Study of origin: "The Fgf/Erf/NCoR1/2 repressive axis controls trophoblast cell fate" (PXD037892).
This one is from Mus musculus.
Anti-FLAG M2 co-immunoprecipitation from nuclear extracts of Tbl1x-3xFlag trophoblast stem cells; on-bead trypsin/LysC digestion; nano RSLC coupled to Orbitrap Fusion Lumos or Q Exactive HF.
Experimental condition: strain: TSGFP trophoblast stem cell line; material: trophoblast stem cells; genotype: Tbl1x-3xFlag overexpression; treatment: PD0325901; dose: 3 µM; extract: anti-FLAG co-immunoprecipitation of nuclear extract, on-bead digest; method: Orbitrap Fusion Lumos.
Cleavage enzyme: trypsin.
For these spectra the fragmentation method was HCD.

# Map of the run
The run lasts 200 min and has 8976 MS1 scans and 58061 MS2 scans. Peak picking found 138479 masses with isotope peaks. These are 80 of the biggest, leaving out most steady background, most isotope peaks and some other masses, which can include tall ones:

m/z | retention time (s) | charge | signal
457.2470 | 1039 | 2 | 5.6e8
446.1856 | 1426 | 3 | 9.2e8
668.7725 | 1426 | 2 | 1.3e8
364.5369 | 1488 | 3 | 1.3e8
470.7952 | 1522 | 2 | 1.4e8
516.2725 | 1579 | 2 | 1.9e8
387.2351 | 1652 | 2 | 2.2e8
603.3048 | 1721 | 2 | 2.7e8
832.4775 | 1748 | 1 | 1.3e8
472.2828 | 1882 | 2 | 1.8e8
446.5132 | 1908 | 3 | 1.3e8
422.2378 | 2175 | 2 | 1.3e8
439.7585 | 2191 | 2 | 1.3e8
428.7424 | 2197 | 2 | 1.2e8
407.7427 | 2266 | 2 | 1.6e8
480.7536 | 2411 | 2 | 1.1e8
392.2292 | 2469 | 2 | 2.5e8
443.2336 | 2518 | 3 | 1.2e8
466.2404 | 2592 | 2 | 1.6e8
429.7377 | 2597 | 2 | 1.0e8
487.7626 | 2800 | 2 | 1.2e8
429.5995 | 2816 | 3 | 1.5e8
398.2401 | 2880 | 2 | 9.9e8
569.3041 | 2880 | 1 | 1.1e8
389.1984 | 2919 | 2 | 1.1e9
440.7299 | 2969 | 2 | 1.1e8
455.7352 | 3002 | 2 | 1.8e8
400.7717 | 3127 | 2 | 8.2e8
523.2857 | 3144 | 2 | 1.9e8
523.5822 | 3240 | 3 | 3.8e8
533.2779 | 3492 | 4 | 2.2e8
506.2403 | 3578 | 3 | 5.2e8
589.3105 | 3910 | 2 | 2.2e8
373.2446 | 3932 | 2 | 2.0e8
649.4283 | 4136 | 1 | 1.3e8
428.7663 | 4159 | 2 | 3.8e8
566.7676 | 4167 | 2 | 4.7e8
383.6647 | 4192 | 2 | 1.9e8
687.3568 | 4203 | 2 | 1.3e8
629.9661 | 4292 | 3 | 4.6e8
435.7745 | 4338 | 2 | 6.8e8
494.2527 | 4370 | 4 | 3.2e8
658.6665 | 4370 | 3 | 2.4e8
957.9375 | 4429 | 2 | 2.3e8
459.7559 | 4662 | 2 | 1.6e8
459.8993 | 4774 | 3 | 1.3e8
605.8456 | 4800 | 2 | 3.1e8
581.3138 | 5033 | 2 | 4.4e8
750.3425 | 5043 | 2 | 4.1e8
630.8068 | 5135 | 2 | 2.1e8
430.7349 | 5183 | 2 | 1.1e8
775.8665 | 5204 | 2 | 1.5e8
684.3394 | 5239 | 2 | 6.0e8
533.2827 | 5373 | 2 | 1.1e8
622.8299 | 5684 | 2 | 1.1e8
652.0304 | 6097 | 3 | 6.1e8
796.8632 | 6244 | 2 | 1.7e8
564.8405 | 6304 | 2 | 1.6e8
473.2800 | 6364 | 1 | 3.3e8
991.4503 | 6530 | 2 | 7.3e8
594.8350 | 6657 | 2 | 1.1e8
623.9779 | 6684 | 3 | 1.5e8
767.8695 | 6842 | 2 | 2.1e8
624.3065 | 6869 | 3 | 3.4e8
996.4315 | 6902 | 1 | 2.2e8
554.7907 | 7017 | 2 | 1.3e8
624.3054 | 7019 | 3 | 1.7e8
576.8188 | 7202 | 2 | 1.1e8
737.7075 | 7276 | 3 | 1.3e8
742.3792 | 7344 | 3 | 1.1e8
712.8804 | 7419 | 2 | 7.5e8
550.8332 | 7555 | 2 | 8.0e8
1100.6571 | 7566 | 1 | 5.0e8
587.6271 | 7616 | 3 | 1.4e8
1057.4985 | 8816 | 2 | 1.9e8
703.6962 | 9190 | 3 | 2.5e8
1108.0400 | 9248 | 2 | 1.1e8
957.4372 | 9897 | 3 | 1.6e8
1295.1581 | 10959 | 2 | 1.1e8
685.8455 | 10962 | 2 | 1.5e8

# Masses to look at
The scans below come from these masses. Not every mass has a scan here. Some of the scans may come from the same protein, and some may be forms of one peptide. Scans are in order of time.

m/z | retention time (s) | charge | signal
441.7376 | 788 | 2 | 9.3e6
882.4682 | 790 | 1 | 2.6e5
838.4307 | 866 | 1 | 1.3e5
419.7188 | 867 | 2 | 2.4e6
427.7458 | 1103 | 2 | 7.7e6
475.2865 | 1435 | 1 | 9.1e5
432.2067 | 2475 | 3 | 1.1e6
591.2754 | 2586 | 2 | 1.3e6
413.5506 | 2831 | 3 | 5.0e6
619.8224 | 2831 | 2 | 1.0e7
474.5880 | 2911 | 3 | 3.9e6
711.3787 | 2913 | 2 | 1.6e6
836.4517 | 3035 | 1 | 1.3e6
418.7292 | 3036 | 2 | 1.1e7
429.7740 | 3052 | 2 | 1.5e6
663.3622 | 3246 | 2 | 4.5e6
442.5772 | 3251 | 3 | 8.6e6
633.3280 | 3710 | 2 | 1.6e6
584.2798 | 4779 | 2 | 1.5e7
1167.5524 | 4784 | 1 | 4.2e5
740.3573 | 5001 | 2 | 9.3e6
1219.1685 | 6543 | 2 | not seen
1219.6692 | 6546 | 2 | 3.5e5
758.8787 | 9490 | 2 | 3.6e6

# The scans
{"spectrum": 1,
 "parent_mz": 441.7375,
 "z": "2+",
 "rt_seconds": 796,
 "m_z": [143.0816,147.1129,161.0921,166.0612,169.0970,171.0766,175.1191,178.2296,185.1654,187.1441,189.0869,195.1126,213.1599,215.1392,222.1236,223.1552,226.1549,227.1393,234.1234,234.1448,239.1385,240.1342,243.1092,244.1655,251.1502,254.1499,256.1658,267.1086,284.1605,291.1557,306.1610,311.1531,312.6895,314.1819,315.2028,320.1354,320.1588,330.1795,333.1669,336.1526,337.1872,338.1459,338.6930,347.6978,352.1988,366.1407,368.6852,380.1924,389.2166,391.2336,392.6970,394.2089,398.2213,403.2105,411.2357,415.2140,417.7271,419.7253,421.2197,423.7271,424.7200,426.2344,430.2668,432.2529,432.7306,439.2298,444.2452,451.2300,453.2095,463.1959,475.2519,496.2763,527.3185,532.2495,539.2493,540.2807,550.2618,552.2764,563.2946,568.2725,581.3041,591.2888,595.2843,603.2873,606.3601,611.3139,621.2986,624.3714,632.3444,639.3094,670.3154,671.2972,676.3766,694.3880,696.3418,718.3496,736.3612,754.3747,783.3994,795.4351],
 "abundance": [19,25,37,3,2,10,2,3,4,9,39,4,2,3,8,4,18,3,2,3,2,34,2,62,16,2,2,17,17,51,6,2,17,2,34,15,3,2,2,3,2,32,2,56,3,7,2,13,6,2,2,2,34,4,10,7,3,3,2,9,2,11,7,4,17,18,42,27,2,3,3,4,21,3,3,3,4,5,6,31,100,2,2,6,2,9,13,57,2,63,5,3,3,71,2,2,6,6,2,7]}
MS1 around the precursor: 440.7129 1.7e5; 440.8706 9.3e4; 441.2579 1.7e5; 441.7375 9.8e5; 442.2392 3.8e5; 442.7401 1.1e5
Annotated peaks: 147.1129 y1, 161.0921 a2, 169.0970 AP internal, 171.0766 b2-18, 187.1441 TL-28 internal, 189.0869 b2, 215.1392 TL internal, 223.1552 LH-28 internal, 226.1549 y2-18, 227.1393 y2-17, 244.1655 y2, 251.1502 LH internal, 267.1086 HE internal, 284.1605 b3-18, 291.1557 y5^2+, 311.1531 b6-18^2+, 315.2028 y3, 320.1354 HEA-18 internal, 320.1588 b6^2+, 338.1459 HEA internal, 338.6930 y6-18^2+, 347.6978 y6^2+, 352.1988 TLH internal, 368.6852 b7^2+, 380.1924 LHE internal, 389.2166 y7-18^2+, 398.2213 y7^2+, 411.2357 a4, 421.2197 b4-18, 426.2344 y4-18, 432.7306 p-18^2+, 439.2298 b4, 444.2452 y4, 451.2300 LHEA internal, 540.2807 a5, 550.2618 b5-18, 563.2946 y5-18, 568.2725 b5, 581.3041 y5, 611.3139 a6, 621.2986 b6-18, 639.3094 b6, 676.3766 y6-18, 694.3880 y6, 718.3496 b7-18, 736.3612 b7, 795.4351 y7
Peptide candidates:
  STLHEAPK: 99%
From: Nuclear receptor corepressor 1 (Ncor1, Q60974)

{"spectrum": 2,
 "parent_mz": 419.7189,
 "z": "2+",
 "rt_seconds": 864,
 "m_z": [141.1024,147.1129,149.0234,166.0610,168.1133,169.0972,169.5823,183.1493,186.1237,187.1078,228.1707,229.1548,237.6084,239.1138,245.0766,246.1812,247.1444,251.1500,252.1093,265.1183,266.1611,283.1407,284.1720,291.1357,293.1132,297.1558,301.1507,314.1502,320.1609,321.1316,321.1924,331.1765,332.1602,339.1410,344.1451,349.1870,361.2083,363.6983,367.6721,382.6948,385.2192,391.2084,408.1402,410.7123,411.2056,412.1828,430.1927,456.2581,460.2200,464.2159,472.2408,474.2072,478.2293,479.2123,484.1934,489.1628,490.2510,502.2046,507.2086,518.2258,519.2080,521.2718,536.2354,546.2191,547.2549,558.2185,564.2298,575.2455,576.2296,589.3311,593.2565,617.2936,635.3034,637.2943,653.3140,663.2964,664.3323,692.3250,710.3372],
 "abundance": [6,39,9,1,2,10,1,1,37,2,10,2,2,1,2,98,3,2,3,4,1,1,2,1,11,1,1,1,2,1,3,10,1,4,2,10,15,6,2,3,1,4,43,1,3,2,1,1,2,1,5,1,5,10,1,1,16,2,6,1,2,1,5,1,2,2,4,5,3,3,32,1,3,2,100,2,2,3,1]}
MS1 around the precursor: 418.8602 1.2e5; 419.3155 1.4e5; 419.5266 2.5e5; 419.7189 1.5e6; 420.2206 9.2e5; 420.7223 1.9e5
Annotated peaks: 147.1129 y1, 168.1133 b2-18, 169.0972 b2-17, 186.1237 b2, 228.1707 y2-18, 229.1548 y2-17, 245.0766 ED internal, 246.1812 y2, 265.1183 YE-28 internal, 293.1132 YE internal, 321.1924 a3, 331.1765 b3-18, 332.1602 b3-17, 344.1451 EDV internal, 349.1870 b3, 361.2083 y3, 382.6948 y6-17^2+, 391.2084 y6^2+, 408.1402 YED internal, 410.7123 p-18^2+, 411.2056 p-17^2+, 460.2200 b4-18, 472.2408 y4-18, 478.2293 b4, 490.2510 y4, 507.2086 YEDV internal, 536.2354 KYED internal, 575.2455 b5-18, 576.2296 b5-17, 593.2565 b5, 635.3034 y5-18, 653.3140 y5, 664.3323 a6, 692.3250 b6
Peptide candidates:
  GKYEDVK: 99%
From: Nuclear receptor corepressor 1 (Ncor1, Q60974)

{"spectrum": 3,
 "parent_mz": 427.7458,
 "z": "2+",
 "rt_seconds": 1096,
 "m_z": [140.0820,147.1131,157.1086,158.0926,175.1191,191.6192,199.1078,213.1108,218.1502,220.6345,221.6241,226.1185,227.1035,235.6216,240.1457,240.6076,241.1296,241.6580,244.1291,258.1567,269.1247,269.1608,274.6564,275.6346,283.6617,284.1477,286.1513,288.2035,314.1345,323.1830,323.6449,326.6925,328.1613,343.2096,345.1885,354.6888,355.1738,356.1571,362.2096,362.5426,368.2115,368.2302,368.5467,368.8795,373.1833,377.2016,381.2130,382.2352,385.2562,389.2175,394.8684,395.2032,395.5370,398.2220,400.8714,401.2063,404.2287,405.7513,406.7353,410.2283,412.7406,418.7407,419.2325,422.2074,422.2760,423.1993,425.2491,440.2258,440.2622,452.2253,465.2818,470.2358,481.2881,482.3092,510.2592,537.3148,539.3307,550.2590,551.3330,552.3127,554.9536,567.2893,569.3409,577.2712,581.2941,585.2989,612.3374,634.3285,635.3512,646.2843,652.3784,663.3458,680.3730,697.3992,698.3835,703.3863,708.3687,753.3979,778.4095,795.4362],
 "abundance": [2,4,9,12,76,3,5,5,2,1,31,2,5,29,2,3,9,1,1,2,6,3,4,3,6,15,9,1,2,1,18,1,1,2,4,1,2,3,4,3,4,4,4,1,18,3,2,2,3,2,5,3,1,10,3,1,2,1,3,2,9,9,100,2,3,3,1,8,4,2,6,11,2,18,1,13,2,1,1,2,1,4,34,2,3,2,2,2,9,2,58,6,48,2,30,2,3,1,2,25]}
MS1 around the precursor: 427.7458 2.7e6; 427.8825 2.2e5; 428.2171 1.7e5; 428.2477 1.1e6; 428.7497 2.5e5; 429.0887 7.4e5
Annotated peaks: 157.1086 y1-18, 158.0926 y1-17, 175.1191 y1, 235.6216 b4^2+, 241.6580 y4^2+, 258.1567 a2, 269.1247 b2-17, 275.6346 b5-17^2+, 284.1477 b5^2+, 286.1513 b2, 288.2035 y2, 314.1345 ESP internal, 345.1885 a3, 355.1738 b3-18, 356.1571 b3-17, 368.2302 y3-17, 373.1833 b3, 385.2562 y3, 418.7407 p-18^2+, 419.2325 p-17^2+, 452.2253 b4-18, 465.2818 y4-17, 470.2358 b4, 482.3092 y4, 550.2590 b5-17, 551.3330 y5-18, 552.3127 y5-17, 567.2893 b5, 569.3409 y5, 652.3784 a6, 663.3458 b6-17, 680.3730 b6, 698.3835 y6
Peptide candidates:
  RESPPIR: 99%
From: Nuclear receptor corepressor 1 (Ncor1, Q60974)

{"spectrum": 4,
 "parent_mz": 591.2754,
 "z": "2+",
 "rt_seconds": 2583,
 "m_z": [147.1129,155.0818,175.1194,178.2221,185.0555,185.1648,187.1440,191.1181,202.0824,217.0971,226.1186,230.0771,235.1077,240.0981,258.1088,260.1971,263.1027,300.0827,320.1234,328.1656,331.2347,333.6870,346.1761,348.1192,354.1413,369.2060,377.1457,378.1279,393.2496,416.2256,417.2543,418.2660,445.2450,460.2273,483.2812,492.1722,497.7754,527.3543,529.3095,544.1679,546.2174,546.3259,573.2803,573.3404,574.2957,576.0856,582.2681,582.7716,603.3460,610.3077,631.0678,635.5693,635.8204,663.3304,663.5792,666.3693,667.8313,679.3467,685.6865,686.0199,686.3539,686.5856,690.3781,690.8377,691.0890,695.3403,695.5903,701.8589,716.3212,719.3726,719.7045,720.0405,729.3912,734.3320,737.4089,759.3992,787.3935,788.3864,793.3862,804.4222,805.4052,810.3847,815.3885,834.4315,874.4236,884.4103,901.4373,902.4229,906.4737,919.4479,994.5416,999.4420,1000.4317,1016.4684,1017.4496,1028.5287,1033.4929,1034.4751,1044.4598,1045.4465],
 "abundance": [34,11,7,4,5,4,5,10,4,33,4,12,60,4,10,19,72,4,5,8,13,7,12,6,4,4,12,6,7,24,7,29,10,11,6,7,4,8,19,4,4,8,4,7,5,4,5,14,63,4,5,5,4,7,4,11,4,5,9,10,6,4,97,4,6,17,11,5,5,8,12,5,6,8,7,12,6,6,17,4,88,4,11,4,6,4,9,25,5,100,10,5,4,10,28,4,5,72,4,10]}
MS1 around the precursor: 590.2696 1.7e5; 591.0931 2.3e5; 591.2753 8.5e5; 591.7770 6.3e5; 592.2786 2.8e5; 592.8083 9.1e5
Annotated peaks: 147.1129 y1, 202.0824 DN-28 internal, 230.0771 DN internal, 235.1077 a2, 260.1971 y2, 263.1027 b2, 331.2347 y3, 377.1457 b3, 418.2660 y4, 460.2273 y9^2+, 492.1722 b4, 546.3259 y5, 582.2681 p-18^2+, 603.3460 y6, 690.3781 y7, 787.3935 y8-18, 788.3864 y8-17, 805.4052 y8, 901.4373 y9-18, 902.4229 y9-17, 919.4479 y9, 1016.4684 y10-18, 1017.4496 y10-17, 1034.4751 y10
Peptide candidates:
  FDNN[Deamidated]SGQSAIK: 95%
From: Nuclear receptor corepressor 1 (Ncor1, Q60974)

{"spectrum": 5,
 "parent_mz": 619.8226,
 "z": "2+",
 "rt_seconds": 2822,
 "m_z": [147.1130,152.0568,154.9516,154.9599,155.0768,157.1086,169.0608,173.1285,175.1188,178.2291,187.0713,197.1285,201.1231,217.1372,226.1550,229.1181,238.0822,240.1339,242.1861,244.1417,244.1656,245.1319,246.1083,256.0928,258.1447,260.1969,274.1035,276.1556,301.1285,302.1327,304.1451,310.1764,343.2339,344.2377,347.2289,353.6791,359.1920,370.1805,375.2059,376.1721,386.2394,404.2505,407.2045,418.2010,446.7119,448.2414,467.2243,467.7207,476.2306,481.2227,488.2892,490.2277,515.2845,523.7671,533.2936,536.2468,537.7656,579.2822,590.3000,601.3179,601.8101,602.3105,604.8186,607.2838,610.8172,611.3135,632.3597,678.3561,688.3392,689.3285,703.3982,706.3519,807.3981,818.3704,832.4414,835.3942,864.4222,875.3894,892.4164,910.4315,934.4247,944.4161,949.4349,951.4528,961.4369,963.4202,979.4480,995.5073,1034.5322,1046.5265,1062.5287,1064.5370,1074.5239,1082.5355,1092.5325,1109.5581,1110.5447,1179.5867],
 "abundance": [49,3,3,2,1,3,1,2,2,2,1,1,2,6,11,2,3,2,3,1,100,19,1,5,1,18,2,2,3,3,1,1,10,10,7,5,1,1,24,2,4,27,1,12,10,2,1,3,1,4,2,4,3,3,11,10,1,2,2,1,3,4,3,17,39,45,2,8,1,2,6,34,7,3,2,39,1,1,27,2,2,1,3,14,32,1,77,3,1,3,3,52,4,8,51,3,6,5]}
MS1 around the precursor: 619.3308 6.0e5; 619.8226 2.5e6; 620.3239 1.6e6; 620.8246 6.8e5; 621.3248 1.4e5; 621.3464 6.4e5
Annotated peaks: 147.1130 y1, 169.0608 EG-18 internal, 173.1285 SI-28 internal, 187.0713 EG internal, 201.1231 SI internal, 229.1181 VE internal, 242.1861 y2-18, 244.1417 b2, 256.0928 EGS-18 internal, 258.1447 y5-18^2+, 260.1969 y2, 274.1035 EGS internal, 304.1451 b5^2+, 347.2289 y3, 353.6791 b6^2+, 386.2394 y4-18, 404.2505 y4, 407.2045 b3, 418.2010 b7^2+, 446.7119 b8^2+, 481.2227 b9-18^2+, 490.2277 b9^2+, 515.2845 y5-18, 533.2936 y5, 536.2468 b4, 537.7656 b10-18^2+, 607.2838 b5, 610.8172 p-18^2+, 611.3135 p-17^2+, 632.3597 y6, 678.3561 a6, 688.3392 b6-18, 689.3285 b6-17, 703.3982 y7, 706.3519 b6, 807.3981 a7, 818.3704 b7-17, 832.4414 y8, 835.3942 b7, 864.4222 a8, 875.3894 b8-17, 892.4164 b8, 951.4528 a9, 961.4369 b9-18, 979.4480 b9, 995.5073 y9, 1064.5370 a10, 1074.5239 b10-18, 1082.5355 y10, 1092.5325 b10
Peptide candidates:
  RSYEAVEGSIK: 99%
From: Nuclear receptor corepressor 1 (Ncor1, Q60974)

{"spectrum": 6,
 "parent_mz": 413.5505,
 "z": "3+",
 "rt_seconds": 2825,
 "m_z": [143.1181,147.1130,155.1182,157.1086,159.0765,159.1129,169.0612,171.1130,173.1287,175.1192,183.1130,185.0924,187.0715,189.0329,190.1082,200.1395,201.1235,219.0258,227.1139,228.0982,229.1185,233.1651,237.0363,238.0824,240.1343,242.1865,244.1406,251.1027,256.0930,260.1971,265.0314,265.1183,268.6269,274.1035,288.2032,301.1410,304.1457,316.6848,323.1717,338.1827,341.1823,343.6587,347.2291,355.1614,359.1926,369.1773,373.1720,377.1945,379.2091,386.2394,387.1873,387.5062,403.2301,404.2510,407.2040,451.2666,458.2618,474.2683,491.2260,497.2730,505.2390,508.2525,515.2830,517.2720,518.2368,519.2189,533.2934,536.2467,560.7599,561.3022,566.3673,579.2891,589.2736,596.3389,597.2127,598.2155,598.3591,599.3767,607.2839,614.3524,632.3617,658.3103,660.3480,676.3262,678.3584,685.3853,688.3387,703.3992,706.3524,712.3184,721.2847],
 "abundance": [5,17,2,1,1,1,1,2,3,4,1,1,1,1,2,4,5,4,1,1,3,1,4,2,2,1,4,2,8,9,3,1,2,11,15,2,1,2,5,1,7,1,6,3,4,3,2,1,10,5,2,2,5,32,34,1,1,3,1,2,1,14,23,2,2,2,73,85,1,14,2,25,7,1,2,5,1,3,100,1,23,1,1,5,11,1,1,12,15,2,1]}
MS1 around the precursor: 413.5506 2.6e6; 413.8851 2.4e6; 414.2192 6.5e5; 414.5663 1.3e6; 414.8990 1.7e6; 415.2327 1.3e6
The same neutral mass as scan 5, at another charge and at about the same time. Recurring here: that scan's b6, y1, y2, y3, y4, y5, y6 and y7.
Annotated peaks: 143.1181 AV-28 internal, 147.1130 y1, 159.0765 EG-28 internal, 169.0612 EG-18 internal, 171.1130 AV internal, 173.1287 SI-28 internal, 183.1130 SI-18 internal, 187.0715 EG internal, 201.1235 SI internal, 227.1139 b2-17, 229.1185 VE internal, 242.1865 y2-18, 244.1406 b2, 251.1027 SY internal, 256.0930 EGS-18 internal, 260.1971 y2, 268.6269 b4^2+, 274.1035 EGS internal, 304.1457 b5^2+, 316.6848 y6^2+, 347.2291 y3, 373.1720 VEGS internal, 379.2091 a3, 386.2394 y4-18, 387.1873 EGSI internal, 404.2510 y4, 407.2040 b3, 508.2525 a4, 515.2830 y5-18, 518.2368 b4-18, 519.2189 b4-17, 533.2934 y5, 536.2467 b4, 579.2891 a5, 589.2736 b5-18, 607.2839 b5, 614.3524 y6-18, 632.3617 y6, 678.3584 a6, 685.3853 y7-18, 688.3387 b6-18, 703.3992 y7, 706.3524 b6
Peptide candidates:
  RSYEAVEGSIK: 99%
From: Nuclear receptor corepressor 1 (Ncor1, Q60974)

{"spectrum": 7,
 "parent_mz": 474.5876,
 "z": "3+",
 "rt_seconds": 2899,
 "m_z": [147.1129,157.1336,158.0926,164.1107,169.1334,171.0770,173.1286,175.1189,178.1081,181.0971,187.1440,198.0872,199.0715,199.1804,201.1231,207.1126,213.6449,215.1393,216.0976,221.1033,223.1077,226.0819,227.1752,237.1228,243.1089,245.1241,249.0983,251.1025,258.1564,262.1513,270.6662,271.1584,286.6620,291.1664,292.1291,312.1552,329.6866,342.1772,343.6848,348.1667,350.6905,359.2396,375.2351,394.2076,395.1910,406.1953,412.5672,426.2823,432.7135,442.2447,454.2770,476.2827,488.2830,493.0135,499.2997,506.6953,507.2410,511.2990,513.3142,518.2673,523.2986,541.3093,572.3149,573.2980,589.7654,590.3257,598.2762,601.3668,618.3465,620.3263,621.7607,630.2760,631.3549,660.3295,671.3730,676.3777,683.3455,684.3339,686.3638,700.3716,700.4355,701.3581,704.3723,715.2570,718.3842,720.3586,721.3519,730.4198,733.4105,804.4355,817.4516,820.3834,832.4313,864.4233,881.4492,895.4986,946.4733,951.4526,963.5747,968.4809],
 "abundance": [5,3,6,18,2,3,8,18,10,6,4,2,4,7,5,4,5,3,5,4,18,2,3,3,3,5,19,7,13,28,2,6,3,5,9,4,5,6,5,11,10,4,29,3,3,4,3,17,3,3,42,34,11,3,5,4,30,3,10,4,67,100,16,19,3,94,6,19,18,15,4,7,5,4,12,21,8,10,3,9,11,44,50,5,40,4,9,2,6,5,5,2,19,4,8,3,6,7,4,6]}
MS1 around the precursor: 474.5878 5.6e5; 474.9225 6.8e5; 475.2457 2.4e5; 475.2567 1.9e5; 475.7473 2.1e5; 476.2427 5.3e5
Annotated peaks: 158.0926 y1-17, 173.1286 IS-28 internal, 175.1189 y1, 178.1081 b3^2+, 187.1440 TI-28 internal, 198.0872 NT-18 internal, 201.1231 IS internal, 215.1393 TI internal, 216.0976 NT internal, 223.1077 SY-28 internal, 243.1089 QN internal, 245.1241 y2-17, 251.1025 SY internal, 258.1564 b2, 262.1513 y2, 271.1584 b5^2+, 286.6620 y5-18^2+, 292.1291 YQ internal, 343.6848 b6-18^2+, 350.6905 y6-18^2+, 375.2351 y3, 426.2823 a4, 432.7135 y7-17^2+, 454.2770 b4, 476.2827 y4, 513.3142 a5, 523.2986 b5-18, 541.3093 b5, 572.3149 y5-18, 573.2980 y5-17, 590.3257 y5, 676.3777 a6, 686.3638 b6-18, 700.3716 y6-18, 701.3581 y6-17, 704.3723 b6, 718.3842 y6, 804.4355 a7, 832.4313 b7, 864.4233 y7-17, 881.4492 y7, 946.4733 b8, 951.4526 y8-17, 968.4809 y8
Peptide candidates:
  RTPVSYQNTISR: 99%
From: Nuclear receptor corepressor 1 (Ncor1, Q60974)

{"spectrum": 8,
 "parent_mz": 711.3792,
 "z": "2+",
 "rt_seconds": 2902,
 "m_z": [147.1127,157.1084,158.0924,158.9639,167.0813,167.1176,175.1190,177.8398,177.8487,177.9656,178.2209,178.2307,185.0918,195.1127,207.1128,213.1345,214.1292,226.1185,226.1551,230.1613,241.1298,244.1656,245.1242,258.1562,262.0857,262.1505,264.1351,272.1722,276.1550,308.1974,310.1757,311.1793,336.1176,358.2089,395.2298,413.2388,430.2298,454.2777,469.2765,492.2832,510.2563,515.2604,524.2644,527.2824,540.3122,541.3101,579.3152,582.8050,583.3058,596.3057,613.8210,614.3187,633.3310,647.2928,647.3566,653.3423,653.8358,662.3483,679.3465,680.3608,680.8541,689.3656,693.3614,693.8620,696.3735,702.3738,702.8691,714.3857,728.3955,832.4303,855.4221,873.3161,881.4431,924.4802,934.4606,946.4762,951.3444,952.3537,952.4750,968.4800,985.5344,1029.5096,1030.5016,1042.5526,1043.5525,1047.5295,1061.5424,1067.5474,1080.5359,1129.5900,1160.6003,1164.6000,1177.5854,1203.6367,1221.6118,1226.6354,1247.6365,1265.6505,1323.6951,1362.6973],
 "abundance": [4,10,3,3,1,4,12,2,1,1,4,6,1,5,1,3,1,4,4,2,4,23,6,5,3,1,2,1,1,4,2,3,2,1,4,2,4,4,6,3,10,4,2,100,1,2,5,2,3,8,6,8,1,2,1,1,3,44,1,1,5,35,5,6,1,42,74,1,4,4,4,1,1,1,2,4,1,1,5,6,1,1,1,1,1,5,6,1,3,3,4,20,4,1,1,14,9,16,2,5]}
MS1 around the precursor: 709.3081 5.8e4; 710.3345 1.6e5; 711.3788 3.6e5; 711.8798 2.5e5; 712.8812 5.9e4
Same neutral mass as scan 7, in a different charge state and at about the same time. Shared peaks include scan 7's b4, b5, b7, b8, y1, y2, y7 and y8.
Annotated peaks: 157.1084 y1-18, 158.0924 y1-17, 175.1190 y1, 230.1613 a2, 241.1298 b2-17, 245.1242 y2-17, 258.1562 b2, 262.1505 y2, 358.2089 y3-17, 454.2777 b4, 515.2604 b9-18^2+, 524.2644 b9^2+, 541.3101 b5, 582.8050 y10^2+, 633.3310 y11^2+, 702.3738 p-18^2+, 702.8691 p-17^2+, 832.4303 b7, 881.4431 y7, 946.4762 b8, 968.4800 y8, 1029.5096 b9-18, 1030.5016 b9-17, 1047.5295 b9, 1067.5474 y9, 1160.6003 b10, 1164.6000 y10, 1247.6365 b11, 1265.6505 y11
Peptide candidates:
  RTPVSYQNTISR: 99%
From: Nuclear receptor corepressor 1 (Ncor1, Q60974)

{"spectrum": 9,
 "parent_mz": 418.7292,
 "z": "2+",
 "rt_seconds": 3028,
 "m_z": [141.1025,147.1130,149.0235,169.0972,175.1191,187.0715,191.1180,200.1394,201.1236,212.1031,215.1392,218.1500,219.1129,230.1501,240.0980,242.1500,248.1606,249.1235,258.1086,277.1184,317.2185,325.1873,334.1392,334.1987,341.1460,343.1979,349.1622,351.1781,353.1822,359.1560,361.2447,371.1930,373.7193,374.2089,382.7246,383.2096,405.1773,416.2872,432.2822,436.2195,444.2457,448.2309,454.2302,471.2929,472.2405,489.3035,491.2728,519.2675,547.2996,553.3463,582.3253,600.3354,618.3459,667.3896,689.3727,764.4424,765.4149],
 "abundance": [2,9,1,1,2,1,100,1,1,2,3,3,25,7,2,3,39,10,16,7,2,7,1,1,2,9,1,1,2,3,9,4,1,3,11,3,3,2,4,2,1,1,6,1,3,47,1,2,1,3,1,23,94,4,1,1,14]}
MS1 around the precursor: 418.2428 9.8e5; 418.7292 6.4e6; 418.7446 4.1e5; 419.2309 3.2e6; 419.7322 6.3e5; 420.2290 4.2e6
Annotated peaks: 147.1130 y1, 187.0715 EG internal, 191.1180 a2, 215.1392 IT internal, 219.1129 b2, 230.1501 y2-18, 240.0980 EGA-18 internal, 242.1500 GAI internal, 248.1606 y2, 249.1235 FE-28 internal, 258.1086 EGA internal, 277.1184 FE internal, 334.1392 FEG internal, 343.1979 GAIT internal, 361.2447 y3, 371.1930 EGAI internal, 374.2089 y7-18^2+, 383.2096 y7^2+, 405.1773 b4, 432.2822 y4, 471.2929 y5-18, 489.3035 y5, 600.3354 y6-18, 618.3459 y6, 765.4149 y7
Peptide candidates:
  AFEGAITK: 99%
From: Nuclear receptor corepressor 1 (Ncor1, Q60974)

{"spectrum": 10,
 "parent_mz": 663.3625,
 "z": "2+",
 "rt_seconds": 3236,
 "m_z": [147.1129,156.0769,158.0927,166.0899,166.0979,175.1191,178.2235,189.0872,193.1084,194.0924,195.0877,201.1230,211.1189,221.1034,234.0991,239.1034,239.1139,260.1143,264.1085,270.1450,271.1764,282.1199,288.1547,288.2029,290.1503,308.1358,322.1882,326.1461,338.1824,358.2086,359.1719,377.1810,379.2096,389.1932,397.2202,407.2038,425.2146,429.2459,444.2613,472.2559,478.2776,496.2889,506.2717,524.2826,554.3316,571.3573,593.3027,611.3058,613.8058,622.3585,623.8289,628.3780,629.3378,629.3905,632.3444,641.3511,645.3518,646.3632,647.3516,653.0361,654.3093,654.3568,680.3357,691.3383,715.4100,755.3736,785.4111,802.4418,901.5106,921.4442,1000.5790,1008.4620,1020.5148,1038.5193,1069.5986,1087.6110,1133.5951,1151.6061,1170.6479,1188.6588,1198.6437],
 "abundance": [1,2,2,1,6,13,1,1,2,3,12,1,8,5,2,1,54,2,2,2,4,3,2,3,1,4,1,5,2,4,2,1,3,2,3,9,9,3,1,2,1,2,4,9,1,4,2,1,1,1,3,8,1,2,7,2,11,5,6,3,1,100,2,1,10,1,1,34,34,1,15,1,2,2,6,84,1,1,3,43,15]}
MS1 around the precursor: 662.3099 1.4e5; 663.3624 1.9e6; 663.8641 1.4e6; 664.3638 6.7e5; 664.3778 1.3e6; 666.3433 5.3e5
Annotated peaks: 158.0927 y1-17, 175.1191 y1, 189.0872 TS internal, 211.1189 a2, 221.1034 b2-18, 239.1139 b2, 270.1450 TSV-18 internal, 271.1764 y2-17, 288.1547 TSV internal, 288.2029 y2, 308.1358 b3-18, 326.1461 b3, 358.2086 y7^2+, 397.2202 a4, 407.2038 b4-18, 425.2146 b4, 496.2889 a5, 506.2717 b5-18, 524.2826 b5, 554.3316 y5-17, 571.3573 y5, 593.3027 b6-18, 628.3780 y6, 654.3568 p-18^2+, 680.3357 b7-18, 715.4100 y7, 755.3736 b8, 785.4111 y8-17, 802.4418 y8, 901.5106 y9, 921.4442 b10-18, 1000.5790 y10, 1020.5148 b11-18, 1038.5193 b11, 1069.5986 y11-18, 1087.6110 y11, 1133.5951 b12-18, 1151.6061 b12, 1170.6479 y12-18, 1188.6588 y12
Peptide candidates:
  HTSVVSSGPSVLR: 99%
From: Nuclear receptor corepressor 1 (Ncor1, Q60974)

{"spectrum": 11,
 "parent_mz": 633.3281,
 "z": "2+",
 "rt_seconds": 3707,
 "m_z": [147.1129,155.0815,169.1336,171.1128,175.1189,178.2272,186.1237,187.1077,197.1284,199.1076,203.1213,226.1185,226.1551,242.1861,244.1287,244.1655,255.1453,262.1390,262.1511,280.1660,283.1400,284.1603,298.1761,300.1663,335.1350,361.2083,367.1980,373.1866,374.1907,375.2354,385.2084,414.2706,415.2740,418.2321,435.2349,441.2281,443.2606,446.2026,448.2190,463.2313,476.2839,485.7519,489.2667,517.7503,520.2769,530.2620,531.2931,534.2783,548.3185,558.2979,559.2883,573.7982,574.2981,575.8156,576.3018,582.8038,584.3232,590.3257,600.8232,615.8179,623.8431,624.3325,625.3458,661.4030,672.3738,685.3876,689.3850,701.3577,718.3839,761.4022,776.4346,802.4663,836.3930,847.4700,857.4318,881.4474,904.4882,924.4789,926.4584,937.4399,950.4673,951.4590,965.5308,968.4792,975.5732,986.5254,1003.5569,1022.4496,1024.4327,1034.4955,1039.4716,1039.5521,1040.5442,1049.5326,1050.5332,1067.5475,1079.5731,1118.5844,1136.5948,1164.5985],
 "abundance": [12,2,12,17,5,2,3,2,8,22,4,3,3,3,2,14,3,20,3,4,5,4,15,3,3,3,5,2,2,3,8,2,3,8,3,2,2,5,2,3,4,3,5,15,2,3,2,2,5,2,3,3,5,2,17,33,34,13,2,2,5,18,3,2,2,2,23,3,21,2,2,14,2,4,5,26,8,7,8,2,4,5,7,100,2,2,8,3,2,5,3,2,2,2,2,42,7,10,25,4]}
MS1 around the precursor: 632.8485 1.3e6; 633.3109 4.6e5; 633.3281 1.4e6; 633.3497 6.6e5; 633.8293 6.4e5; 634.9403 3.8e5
Against scan 7, the neutral mass is about 156.10 Da lighter. Recurring here: that scan's y1, y2, y3, y4, y5, y6, y7 and y8. Moved by the same mass: scan 7's b4 to 298.1761 (b3 here), b5 to 385.2084 (b4 here).
Annotated peaks: 169.1336 PV-28 internal, 171.1128 a2, 175.1189 y1, 187.1077 VS internal, 197.1284 PV internal, 199.1076 b2, 262.1511 y2, 280.1660 b3-18, 284.1603 PVS internal, 298.1761 b3, 367.1980 b4-18, 375.2354 y3, 385.2084 b4, 441.2281 y7^2+, 476.2839 y4, 530.2620 b5-18, 534.2783 y9^2+, 573.7982 y10-18^2+, 574.2981 y10-18^2+ M+1, 582.8038 y10^2+, 590.3257 y5, 701.3577 y6-17, 718.3839 y6, 881.4474 y7, 950.4673 y8-18, 951.4590 y8-17, 968.4792 y8, 1049.5326 y9-18, 1050.5332 y9-18 M+1, 1067.5475 y9, 1164.5985 y10
Peptide candidates:
  TPVSYQNTISR: 99%
From: Nuclear receptor corepressor 1 (Ncor1, Q60974)
Likely interfering peptide: KGNYILSAGVDK, charge 2, m/z 632.85; its peaks: 147.1129 y1, 186.1237 b2, 262.1390 y2, 300.1663 b3, 361.2083 y3, 418.2321 y4, 463.2313 b4, 489.2667 y5, 576.3018 y6, 689.3850 y7, 776.4346 b7, 802.4663 y8, 847.4700 b8, 904.4882 b9, 965.5308 y9, 1003.5569 b10, 1079.5731 y10, 1118.5844 b11, 1136.5948 y11

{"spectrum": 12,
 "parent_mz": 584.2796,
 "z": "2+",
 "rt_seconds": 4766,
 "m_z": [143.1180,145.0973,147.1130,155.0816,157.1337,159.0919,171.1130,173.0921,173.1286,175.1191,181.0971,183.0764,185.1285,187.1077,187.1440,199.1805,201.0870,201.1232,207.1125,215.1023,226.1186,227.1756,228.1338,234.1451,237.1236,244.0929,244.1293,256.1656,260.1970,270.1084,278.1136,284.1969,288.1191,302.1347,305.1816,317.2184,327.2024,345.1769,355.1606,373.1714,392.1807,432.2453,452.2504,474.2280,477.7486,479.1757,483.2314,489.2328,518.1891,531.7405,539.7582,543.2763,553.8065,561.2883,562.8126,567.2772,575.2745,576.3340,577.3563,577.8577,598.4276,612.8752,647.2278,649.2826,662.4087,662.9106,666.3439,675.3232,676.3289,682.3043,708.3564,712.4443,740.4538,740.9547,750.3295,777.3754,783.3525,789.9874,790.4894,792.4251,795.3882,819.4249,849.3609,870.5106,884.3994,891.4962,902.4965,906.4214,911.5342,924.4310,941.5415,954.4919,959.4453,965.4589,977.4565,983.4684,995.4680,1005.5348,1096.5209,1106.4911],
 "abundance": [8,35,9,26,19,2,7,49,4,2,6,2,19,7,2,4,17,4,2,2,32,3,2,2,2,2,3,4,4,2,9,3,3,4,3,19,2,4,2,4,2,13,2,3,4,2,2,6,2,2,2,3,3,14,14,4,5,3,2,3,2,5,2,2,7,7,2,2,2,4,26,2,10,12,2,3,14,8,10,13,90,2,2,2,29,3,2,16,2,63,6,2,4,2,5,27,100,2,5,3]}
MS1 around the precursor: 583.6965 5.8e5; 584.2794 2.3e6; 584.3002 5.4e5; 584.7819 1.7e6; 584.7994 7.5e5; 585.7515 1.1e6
Annotated peaks: 143.1180 GL-28 internal, 145.0973 a2, 147.1130 y1, 155.0816 b2-18, 171.1130 GL internal, 173.0921 b2, 183.0764 AE-18 internal, 201.0870 AE internal, 226.1186 b3-18, 244.1293 b3, 260.1970 y2, 270.1084 AES-18 internal, 288.1191 AES internal, 302.1347 TAE internal, 317.2184 y3, 345.1769 a4, 355.1606 b4-18, 373.1714 b4, 432.2453 y4, 479.1757 SFED internal, 489.2328 y9-18^2+, 539.7582 y10-18^2+, 543.2763 y5-18, 561.2883 y5, 575.2745 p-18^2+, 708.3564 y6, 777.3754 y7-18, 795.3882 y7, 906.4214 y8-18, 924.4310 y8, 977.4565 y9-18, 995.4680 y9, 1096.5209 y10
Peptide candidates:
  ATAESFEDGLK: 99%
From: Nuclear receptor corepressor 1 (Ncor1, Q60974)

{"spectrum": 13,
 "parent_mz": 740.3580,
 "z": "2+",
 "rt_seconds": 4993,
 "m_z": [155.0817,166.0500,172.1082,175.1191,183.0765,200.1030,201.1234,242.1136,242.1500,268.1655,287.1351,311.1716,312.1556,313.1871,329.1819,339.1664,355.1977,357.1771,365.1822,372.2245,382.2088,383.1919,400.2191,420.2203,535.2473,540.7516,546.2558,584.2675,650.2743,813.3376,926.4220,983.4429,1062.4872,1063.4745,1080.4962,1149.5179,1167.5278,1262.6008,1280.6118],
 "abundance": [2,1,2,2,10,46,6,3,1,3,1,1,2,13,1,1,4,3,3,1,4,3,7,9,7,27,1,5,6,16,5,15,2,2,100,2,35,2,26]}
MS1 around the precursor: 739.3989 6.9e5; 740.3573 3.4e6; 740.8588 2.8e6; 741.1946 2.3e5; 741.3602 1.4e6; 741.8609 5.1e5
Annotated peaks: 155.0817 PG internal, 172.1082 a2, 175.1191 y1, 183.0765 b2-17, 200.1030 b2, 201.1234 LS internal, 242.1136 SPG internal, 242.1500 QL internal, 268.1655 PGL internal, 311.1716 QLS-18 internal, 313.1871 b3, 329.1819 QLS internal, 355.1977 LSPG internal, 372.2245 a4, 382.2088 b4-18, 383.1919 b4-17, 400.2191 b4, 420.2203 y4, 535.2473 y5, 540.7516 y10^2+, 546.2558 PGLYD internal, 584.2675 y11^2+, 650.2743 y6, 813.3376 y7, 926.4220 y8, 983.4429 y9, 1062.4872 y10-18, 1063.4745 y10-17, 1080.4962 y10, 1149.5179 y11-18, 1167.5278 y11, 1262.6008 y12-18, 1280.6118 y12
Peptide candidates:
  AQLSPGLYDDSSAR: 99%
From: Nuclear receptor corepressor 1 (Ncor1, Q60974)

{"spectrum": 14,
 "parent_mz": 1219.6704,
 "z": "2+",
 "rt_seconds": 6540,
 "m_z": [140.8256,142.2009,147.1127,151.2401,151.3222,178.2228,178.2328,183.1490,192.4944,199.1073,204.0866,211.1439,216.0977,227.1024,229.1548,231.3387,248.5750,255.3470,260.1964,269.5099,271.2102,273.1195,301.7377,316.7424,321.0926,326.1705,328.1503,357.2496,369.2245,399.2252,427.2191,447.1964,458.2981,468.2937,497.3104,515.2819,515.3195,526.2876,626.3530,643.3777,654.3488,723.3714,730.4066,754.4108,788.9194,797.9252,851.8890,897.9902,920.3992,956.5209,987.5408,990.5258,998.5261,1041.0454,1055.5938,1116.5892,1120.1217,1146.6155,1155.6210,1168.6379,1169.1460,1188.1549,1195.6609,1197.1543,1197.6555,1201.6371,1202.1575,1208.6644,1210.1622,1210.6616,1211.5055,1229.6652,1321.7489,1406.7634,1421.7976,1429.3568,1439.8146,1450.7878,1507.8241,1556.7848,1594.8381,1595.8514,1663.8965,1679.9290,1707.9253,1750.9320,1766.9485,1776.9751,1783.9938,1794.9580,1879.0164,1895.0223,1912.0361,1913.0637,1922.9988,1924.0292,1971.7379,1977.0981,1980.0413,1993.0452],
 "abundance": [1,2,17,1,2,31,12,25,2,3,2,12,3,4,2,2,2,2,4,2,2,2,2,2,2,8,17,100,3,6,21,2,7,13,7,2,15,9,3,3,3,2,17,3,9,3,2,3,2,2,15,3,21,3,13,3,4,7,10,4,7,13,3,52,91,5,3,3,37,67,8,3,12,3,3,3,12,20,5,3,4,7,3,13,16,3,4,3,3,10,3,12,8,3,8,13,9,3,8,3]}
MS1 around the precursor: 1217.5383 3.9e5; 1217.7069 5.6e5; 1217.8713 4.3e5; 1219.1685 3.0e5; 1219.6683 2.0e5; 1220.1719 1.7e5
Annotated peaks: 147.1127 y1, 183.1490 PI-28 internal, 199.1073 b2, 211.1439 PI internal, 216.0977 QS internal, 227.1024 PE internal, 260.1964 y2, 273.1195 SQG internal, 326.1705 PEV internal, 328.1503 b3, 357.2496 y3, 399.2252 a4, 427.2191 b4, 458.2981 y4, 468.2937 TRPI internal, 497.3104 y5-18, 515.3195 y5, 526.2876 b5, 626.3530 y6-17, 643.3777 y6, 654.3488 b6, 723.3714 b7-18, 730.4066 y7, 754.4108 b14^2+, 788.9194 b15-18^2+, 797.9252 b15^2+, 897.9902 b17^2+, 956.5209 y18^2+, 987.5408 y10, 990.5258 b19^2+, 998.5261 b9, 1041.0454 b20^2+, 1055.5938 y20^2+, 1116.5892 y11, 1120.1217 y21^2+, 1168.6379 y22^2+, 1169.1460 y22^2+ M+1, 1208.6644 b11, 1210.1622 p-18^2+, 1210.6616 p-17^2+, 1229.6652 y12, 1321.7489 b12, 1421.7976 y14-18, 1439.8146 y14, 1450.7878 b13, 1507.8241 b14, 1594.8381 b15, 1595.8514 b15 M+1, 1679.9290 y16-17, 1707.9253 b16, 1766.9485 y17-17, 1783.9938 y17, 1794.9580 b17, 1895.0223 y18-17, 1912.0361 y18, 1922.9988 b18, 1980.0413 b19
Peptide candidates:
  TPEVVQSTRPIIEGSISQGTPIK as its M+1 isotope: 99%
From: Nuclear receptor corepressor 1 (Ncor1, Q60974)

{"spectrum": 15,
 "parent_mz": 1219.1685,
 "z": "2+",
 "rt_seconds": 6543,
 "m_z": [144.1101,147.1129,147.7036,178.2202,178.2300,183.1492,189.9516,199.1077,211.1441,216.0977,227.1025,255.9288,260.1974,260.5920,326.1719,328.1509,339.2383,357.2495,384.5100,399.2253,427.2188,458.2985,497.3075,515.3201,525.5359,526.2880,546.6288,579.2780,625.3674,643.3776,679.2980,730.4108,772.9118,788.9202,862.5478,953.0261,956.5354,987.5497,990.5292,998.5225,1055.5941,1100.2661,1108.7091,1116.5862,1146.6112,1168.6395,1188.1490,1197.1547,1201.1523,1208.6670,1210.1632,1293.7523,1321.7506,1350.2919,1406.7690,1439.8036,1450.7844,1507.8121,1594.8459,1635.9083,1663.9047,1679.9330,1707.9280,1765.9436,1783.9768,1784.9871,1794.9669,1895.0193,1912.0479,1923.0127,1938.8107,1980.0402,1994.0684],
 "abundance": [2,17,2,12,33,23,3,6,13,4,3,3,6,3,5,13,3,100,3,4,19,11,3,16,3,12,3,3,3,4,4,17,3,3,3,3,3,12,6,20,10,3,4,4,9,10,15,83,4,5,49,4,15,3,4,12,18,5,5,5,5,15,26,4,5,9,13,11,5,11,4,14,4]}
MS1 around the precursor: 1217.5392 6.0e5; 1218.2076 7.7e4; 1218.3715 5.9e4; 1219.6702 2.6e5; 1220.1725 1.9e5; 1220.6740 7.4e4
Annotated peaks: 147.1129 y1, 183.1492 PI-28 internal, 199.1077 b2, 211.1441 PI internal, 216.0977 QS internal, 227.1025 PE internal, 260.1974 y2, 326.1719 PEV internal, 328.1509 b3, 339.2383 y3-18, 357.2495 y3, 399.2253 a4, 427.2188 b4, 458.2985 y4, 497.3075 y5-18, 515.3201 y5, 526.2880 b5, 625.3674 y6-18, 643.3776 y6, 730.4108 y7, 788.9202 b15-18^2+, 956.5354 y18^2+, 987.5497 y10, 990.5292 b19^2+, 998.5225 b9, 1055.5941 y20^2+, 1116.5862 y11, 1168.6395 y22^2+, 1208.6670 b11, 1210.1632 p-18^2+, 1293.7523 a12, 1321.7506 b12, 1439.8036 y14, 1450.7844 b13, 1507.8121 b14, 1594.8459 b15, 1679.9330 y16-17, 1707.9280 b16, 1783.9768 y17, 1784.9871 y17 M+1, 1794.9669 b17, 1895.0193 y18-17, 1912.0479 y18, 1923.0127 b18, 1980.0402 b19, 1994.0684 y19-17
Peptide candidates:
  TPEVVQSTRPIIEGSISQGTPIK: 99%
From: Nuclear receptor corepressor 1 (Ncor1, Q60974)

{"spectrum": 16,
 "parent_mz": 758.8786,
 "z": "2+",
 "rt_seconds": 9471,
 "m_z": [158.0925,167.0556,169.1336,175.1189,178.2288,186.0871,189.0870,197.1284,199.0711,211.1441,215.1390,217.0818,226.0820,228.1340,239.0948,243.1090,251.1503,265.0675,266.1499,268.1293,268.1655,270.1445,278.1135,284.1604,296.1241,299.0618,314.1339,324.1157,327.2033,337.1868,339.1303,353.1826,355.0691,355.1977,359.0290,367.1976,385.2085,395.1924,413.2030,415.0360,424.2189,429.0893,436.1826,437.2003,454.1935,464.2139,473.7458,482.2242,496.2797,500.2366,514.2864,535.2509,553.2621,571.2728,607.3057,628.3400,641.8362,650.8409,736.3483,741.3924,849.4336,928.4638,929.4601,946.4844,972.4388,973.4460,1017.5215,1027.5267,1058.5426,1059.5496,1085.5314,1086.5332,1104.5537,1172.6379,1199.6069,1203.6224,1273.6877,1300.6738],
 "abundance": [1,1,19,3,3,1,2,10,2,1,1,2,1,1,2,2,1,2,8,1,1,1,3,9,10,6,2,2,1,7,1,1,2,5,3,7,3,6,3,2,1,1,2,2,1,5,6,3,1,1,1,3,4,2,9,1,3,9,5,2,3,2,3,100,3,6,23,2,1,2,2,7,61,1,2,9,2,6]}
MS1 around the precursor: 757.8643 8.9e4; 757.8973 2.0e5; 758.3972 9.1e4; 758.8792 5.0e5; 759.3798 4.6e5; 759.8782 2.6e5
Annotated peaks: 158.0925 y1-17, 169.1336 PV-28 internal, 175.1189 y1, 189.0870 a2, 197.1284 PV internal, 199.0711 b2-18, 211.1441 PL internal, 217.0818 b2, 266.1499 SPV-18 internal, 284.1604 SPV internal, 296.1241 b3-18, 314.1339 b3, 324.1157 y2, 355.1977 PVSA internal, 385.2085 a4, 395.1924 b4-18, 413.2030 b4, 437.2003 y3, 473.7458 y8^2+, 482.2242 b5-18, 500.2366 b5, 553.2621 b6-18, 571.2728 b6, 607.3057 y5, 641.8362 y12-18^2+, 650.8409 y12^2+, 736.3483 y6, 849.4336 y7, 929.4601 y8-17, 946.4844 y8, 1017.5215 y9, 1086.5332 y10-18, 1104.5537 y10, 1203.6224 y11, 1300.6738 y12
Peptide candidates:
  ESPVSAPLEGLIC[Methylthio]R: 99%
From: Nuclear receptor corepressor 1 (Ncor1, Q60974)

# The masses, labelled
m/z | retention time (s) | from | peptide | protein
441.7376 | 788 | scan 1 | STLHEAPK | Ncor1
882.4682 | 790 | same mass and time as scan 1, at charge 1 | STLHEAPK | Ncor1
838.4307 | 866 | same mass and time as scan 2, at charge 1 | GKYEDVK | Ncor1
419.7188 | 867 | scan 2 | GKYEDVK | Ncor1
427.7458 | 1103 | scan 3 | RESPPIR | Ncor1
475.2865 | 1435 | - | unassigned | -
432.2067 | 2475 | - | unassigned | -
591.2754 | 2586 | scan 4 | FDNN[Deamidated]SGQSAIK | Ncor1
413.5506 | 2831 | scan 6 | RSYEAVEGSIK | Ncor1
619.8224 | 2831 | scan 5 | RSYEAVEGSIK | Ncor1
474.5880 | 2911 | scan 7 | RTPVSYQNTISR | Ncor1
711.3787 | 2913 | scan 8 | RTPVSYQNTISR | Ncor1
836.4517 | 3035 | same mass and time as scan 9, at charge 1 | AFEGAITK | Ncor1
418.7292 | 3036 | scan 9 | AFEGAITK | Ncor1
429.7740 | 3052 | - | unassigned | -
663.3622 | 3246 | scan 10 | HTSVVSSGPSVLR | Ncor1
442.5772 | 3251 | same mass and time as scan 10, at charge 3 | HTSVVSSGPSVLR | Ncor1
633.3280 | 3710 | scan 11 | TPVSYQNTISR | Ncor1
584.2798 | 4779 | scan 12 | ATAESFEDGLK | Ncor1
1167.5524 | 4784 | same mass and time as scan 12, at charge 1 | ATAESFEDGLK | Ncor1
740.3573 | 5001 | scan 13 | AQLSPGLYDDSSAR | Ncor1
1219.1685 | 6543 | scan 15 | TPEVVQSTRPIIEGSISQGTPIK | Ncor1
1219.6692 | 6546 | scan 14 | TPEVVQSTRPIIEGSISQGTPIK as its M+1 isotope | Ncor1
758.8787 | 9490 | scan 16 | ESPVSAPLEGLIC[Methylthio]R | Ncor1

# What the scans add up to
- Scans 1, 2, 3, 4, 5, 6, 7, 8, 9, 10, 11, 12, 13, 14, 15 and 16: 13 peptides of Nuclear receptor corepressor 1 (Ncor1, Q60974). These scans cover residues 1256-1266, 1273-1286, 1314-1324, 1331-1345, 1378-1411, 1442-1448 and 1457-1503 of its 2453 residues.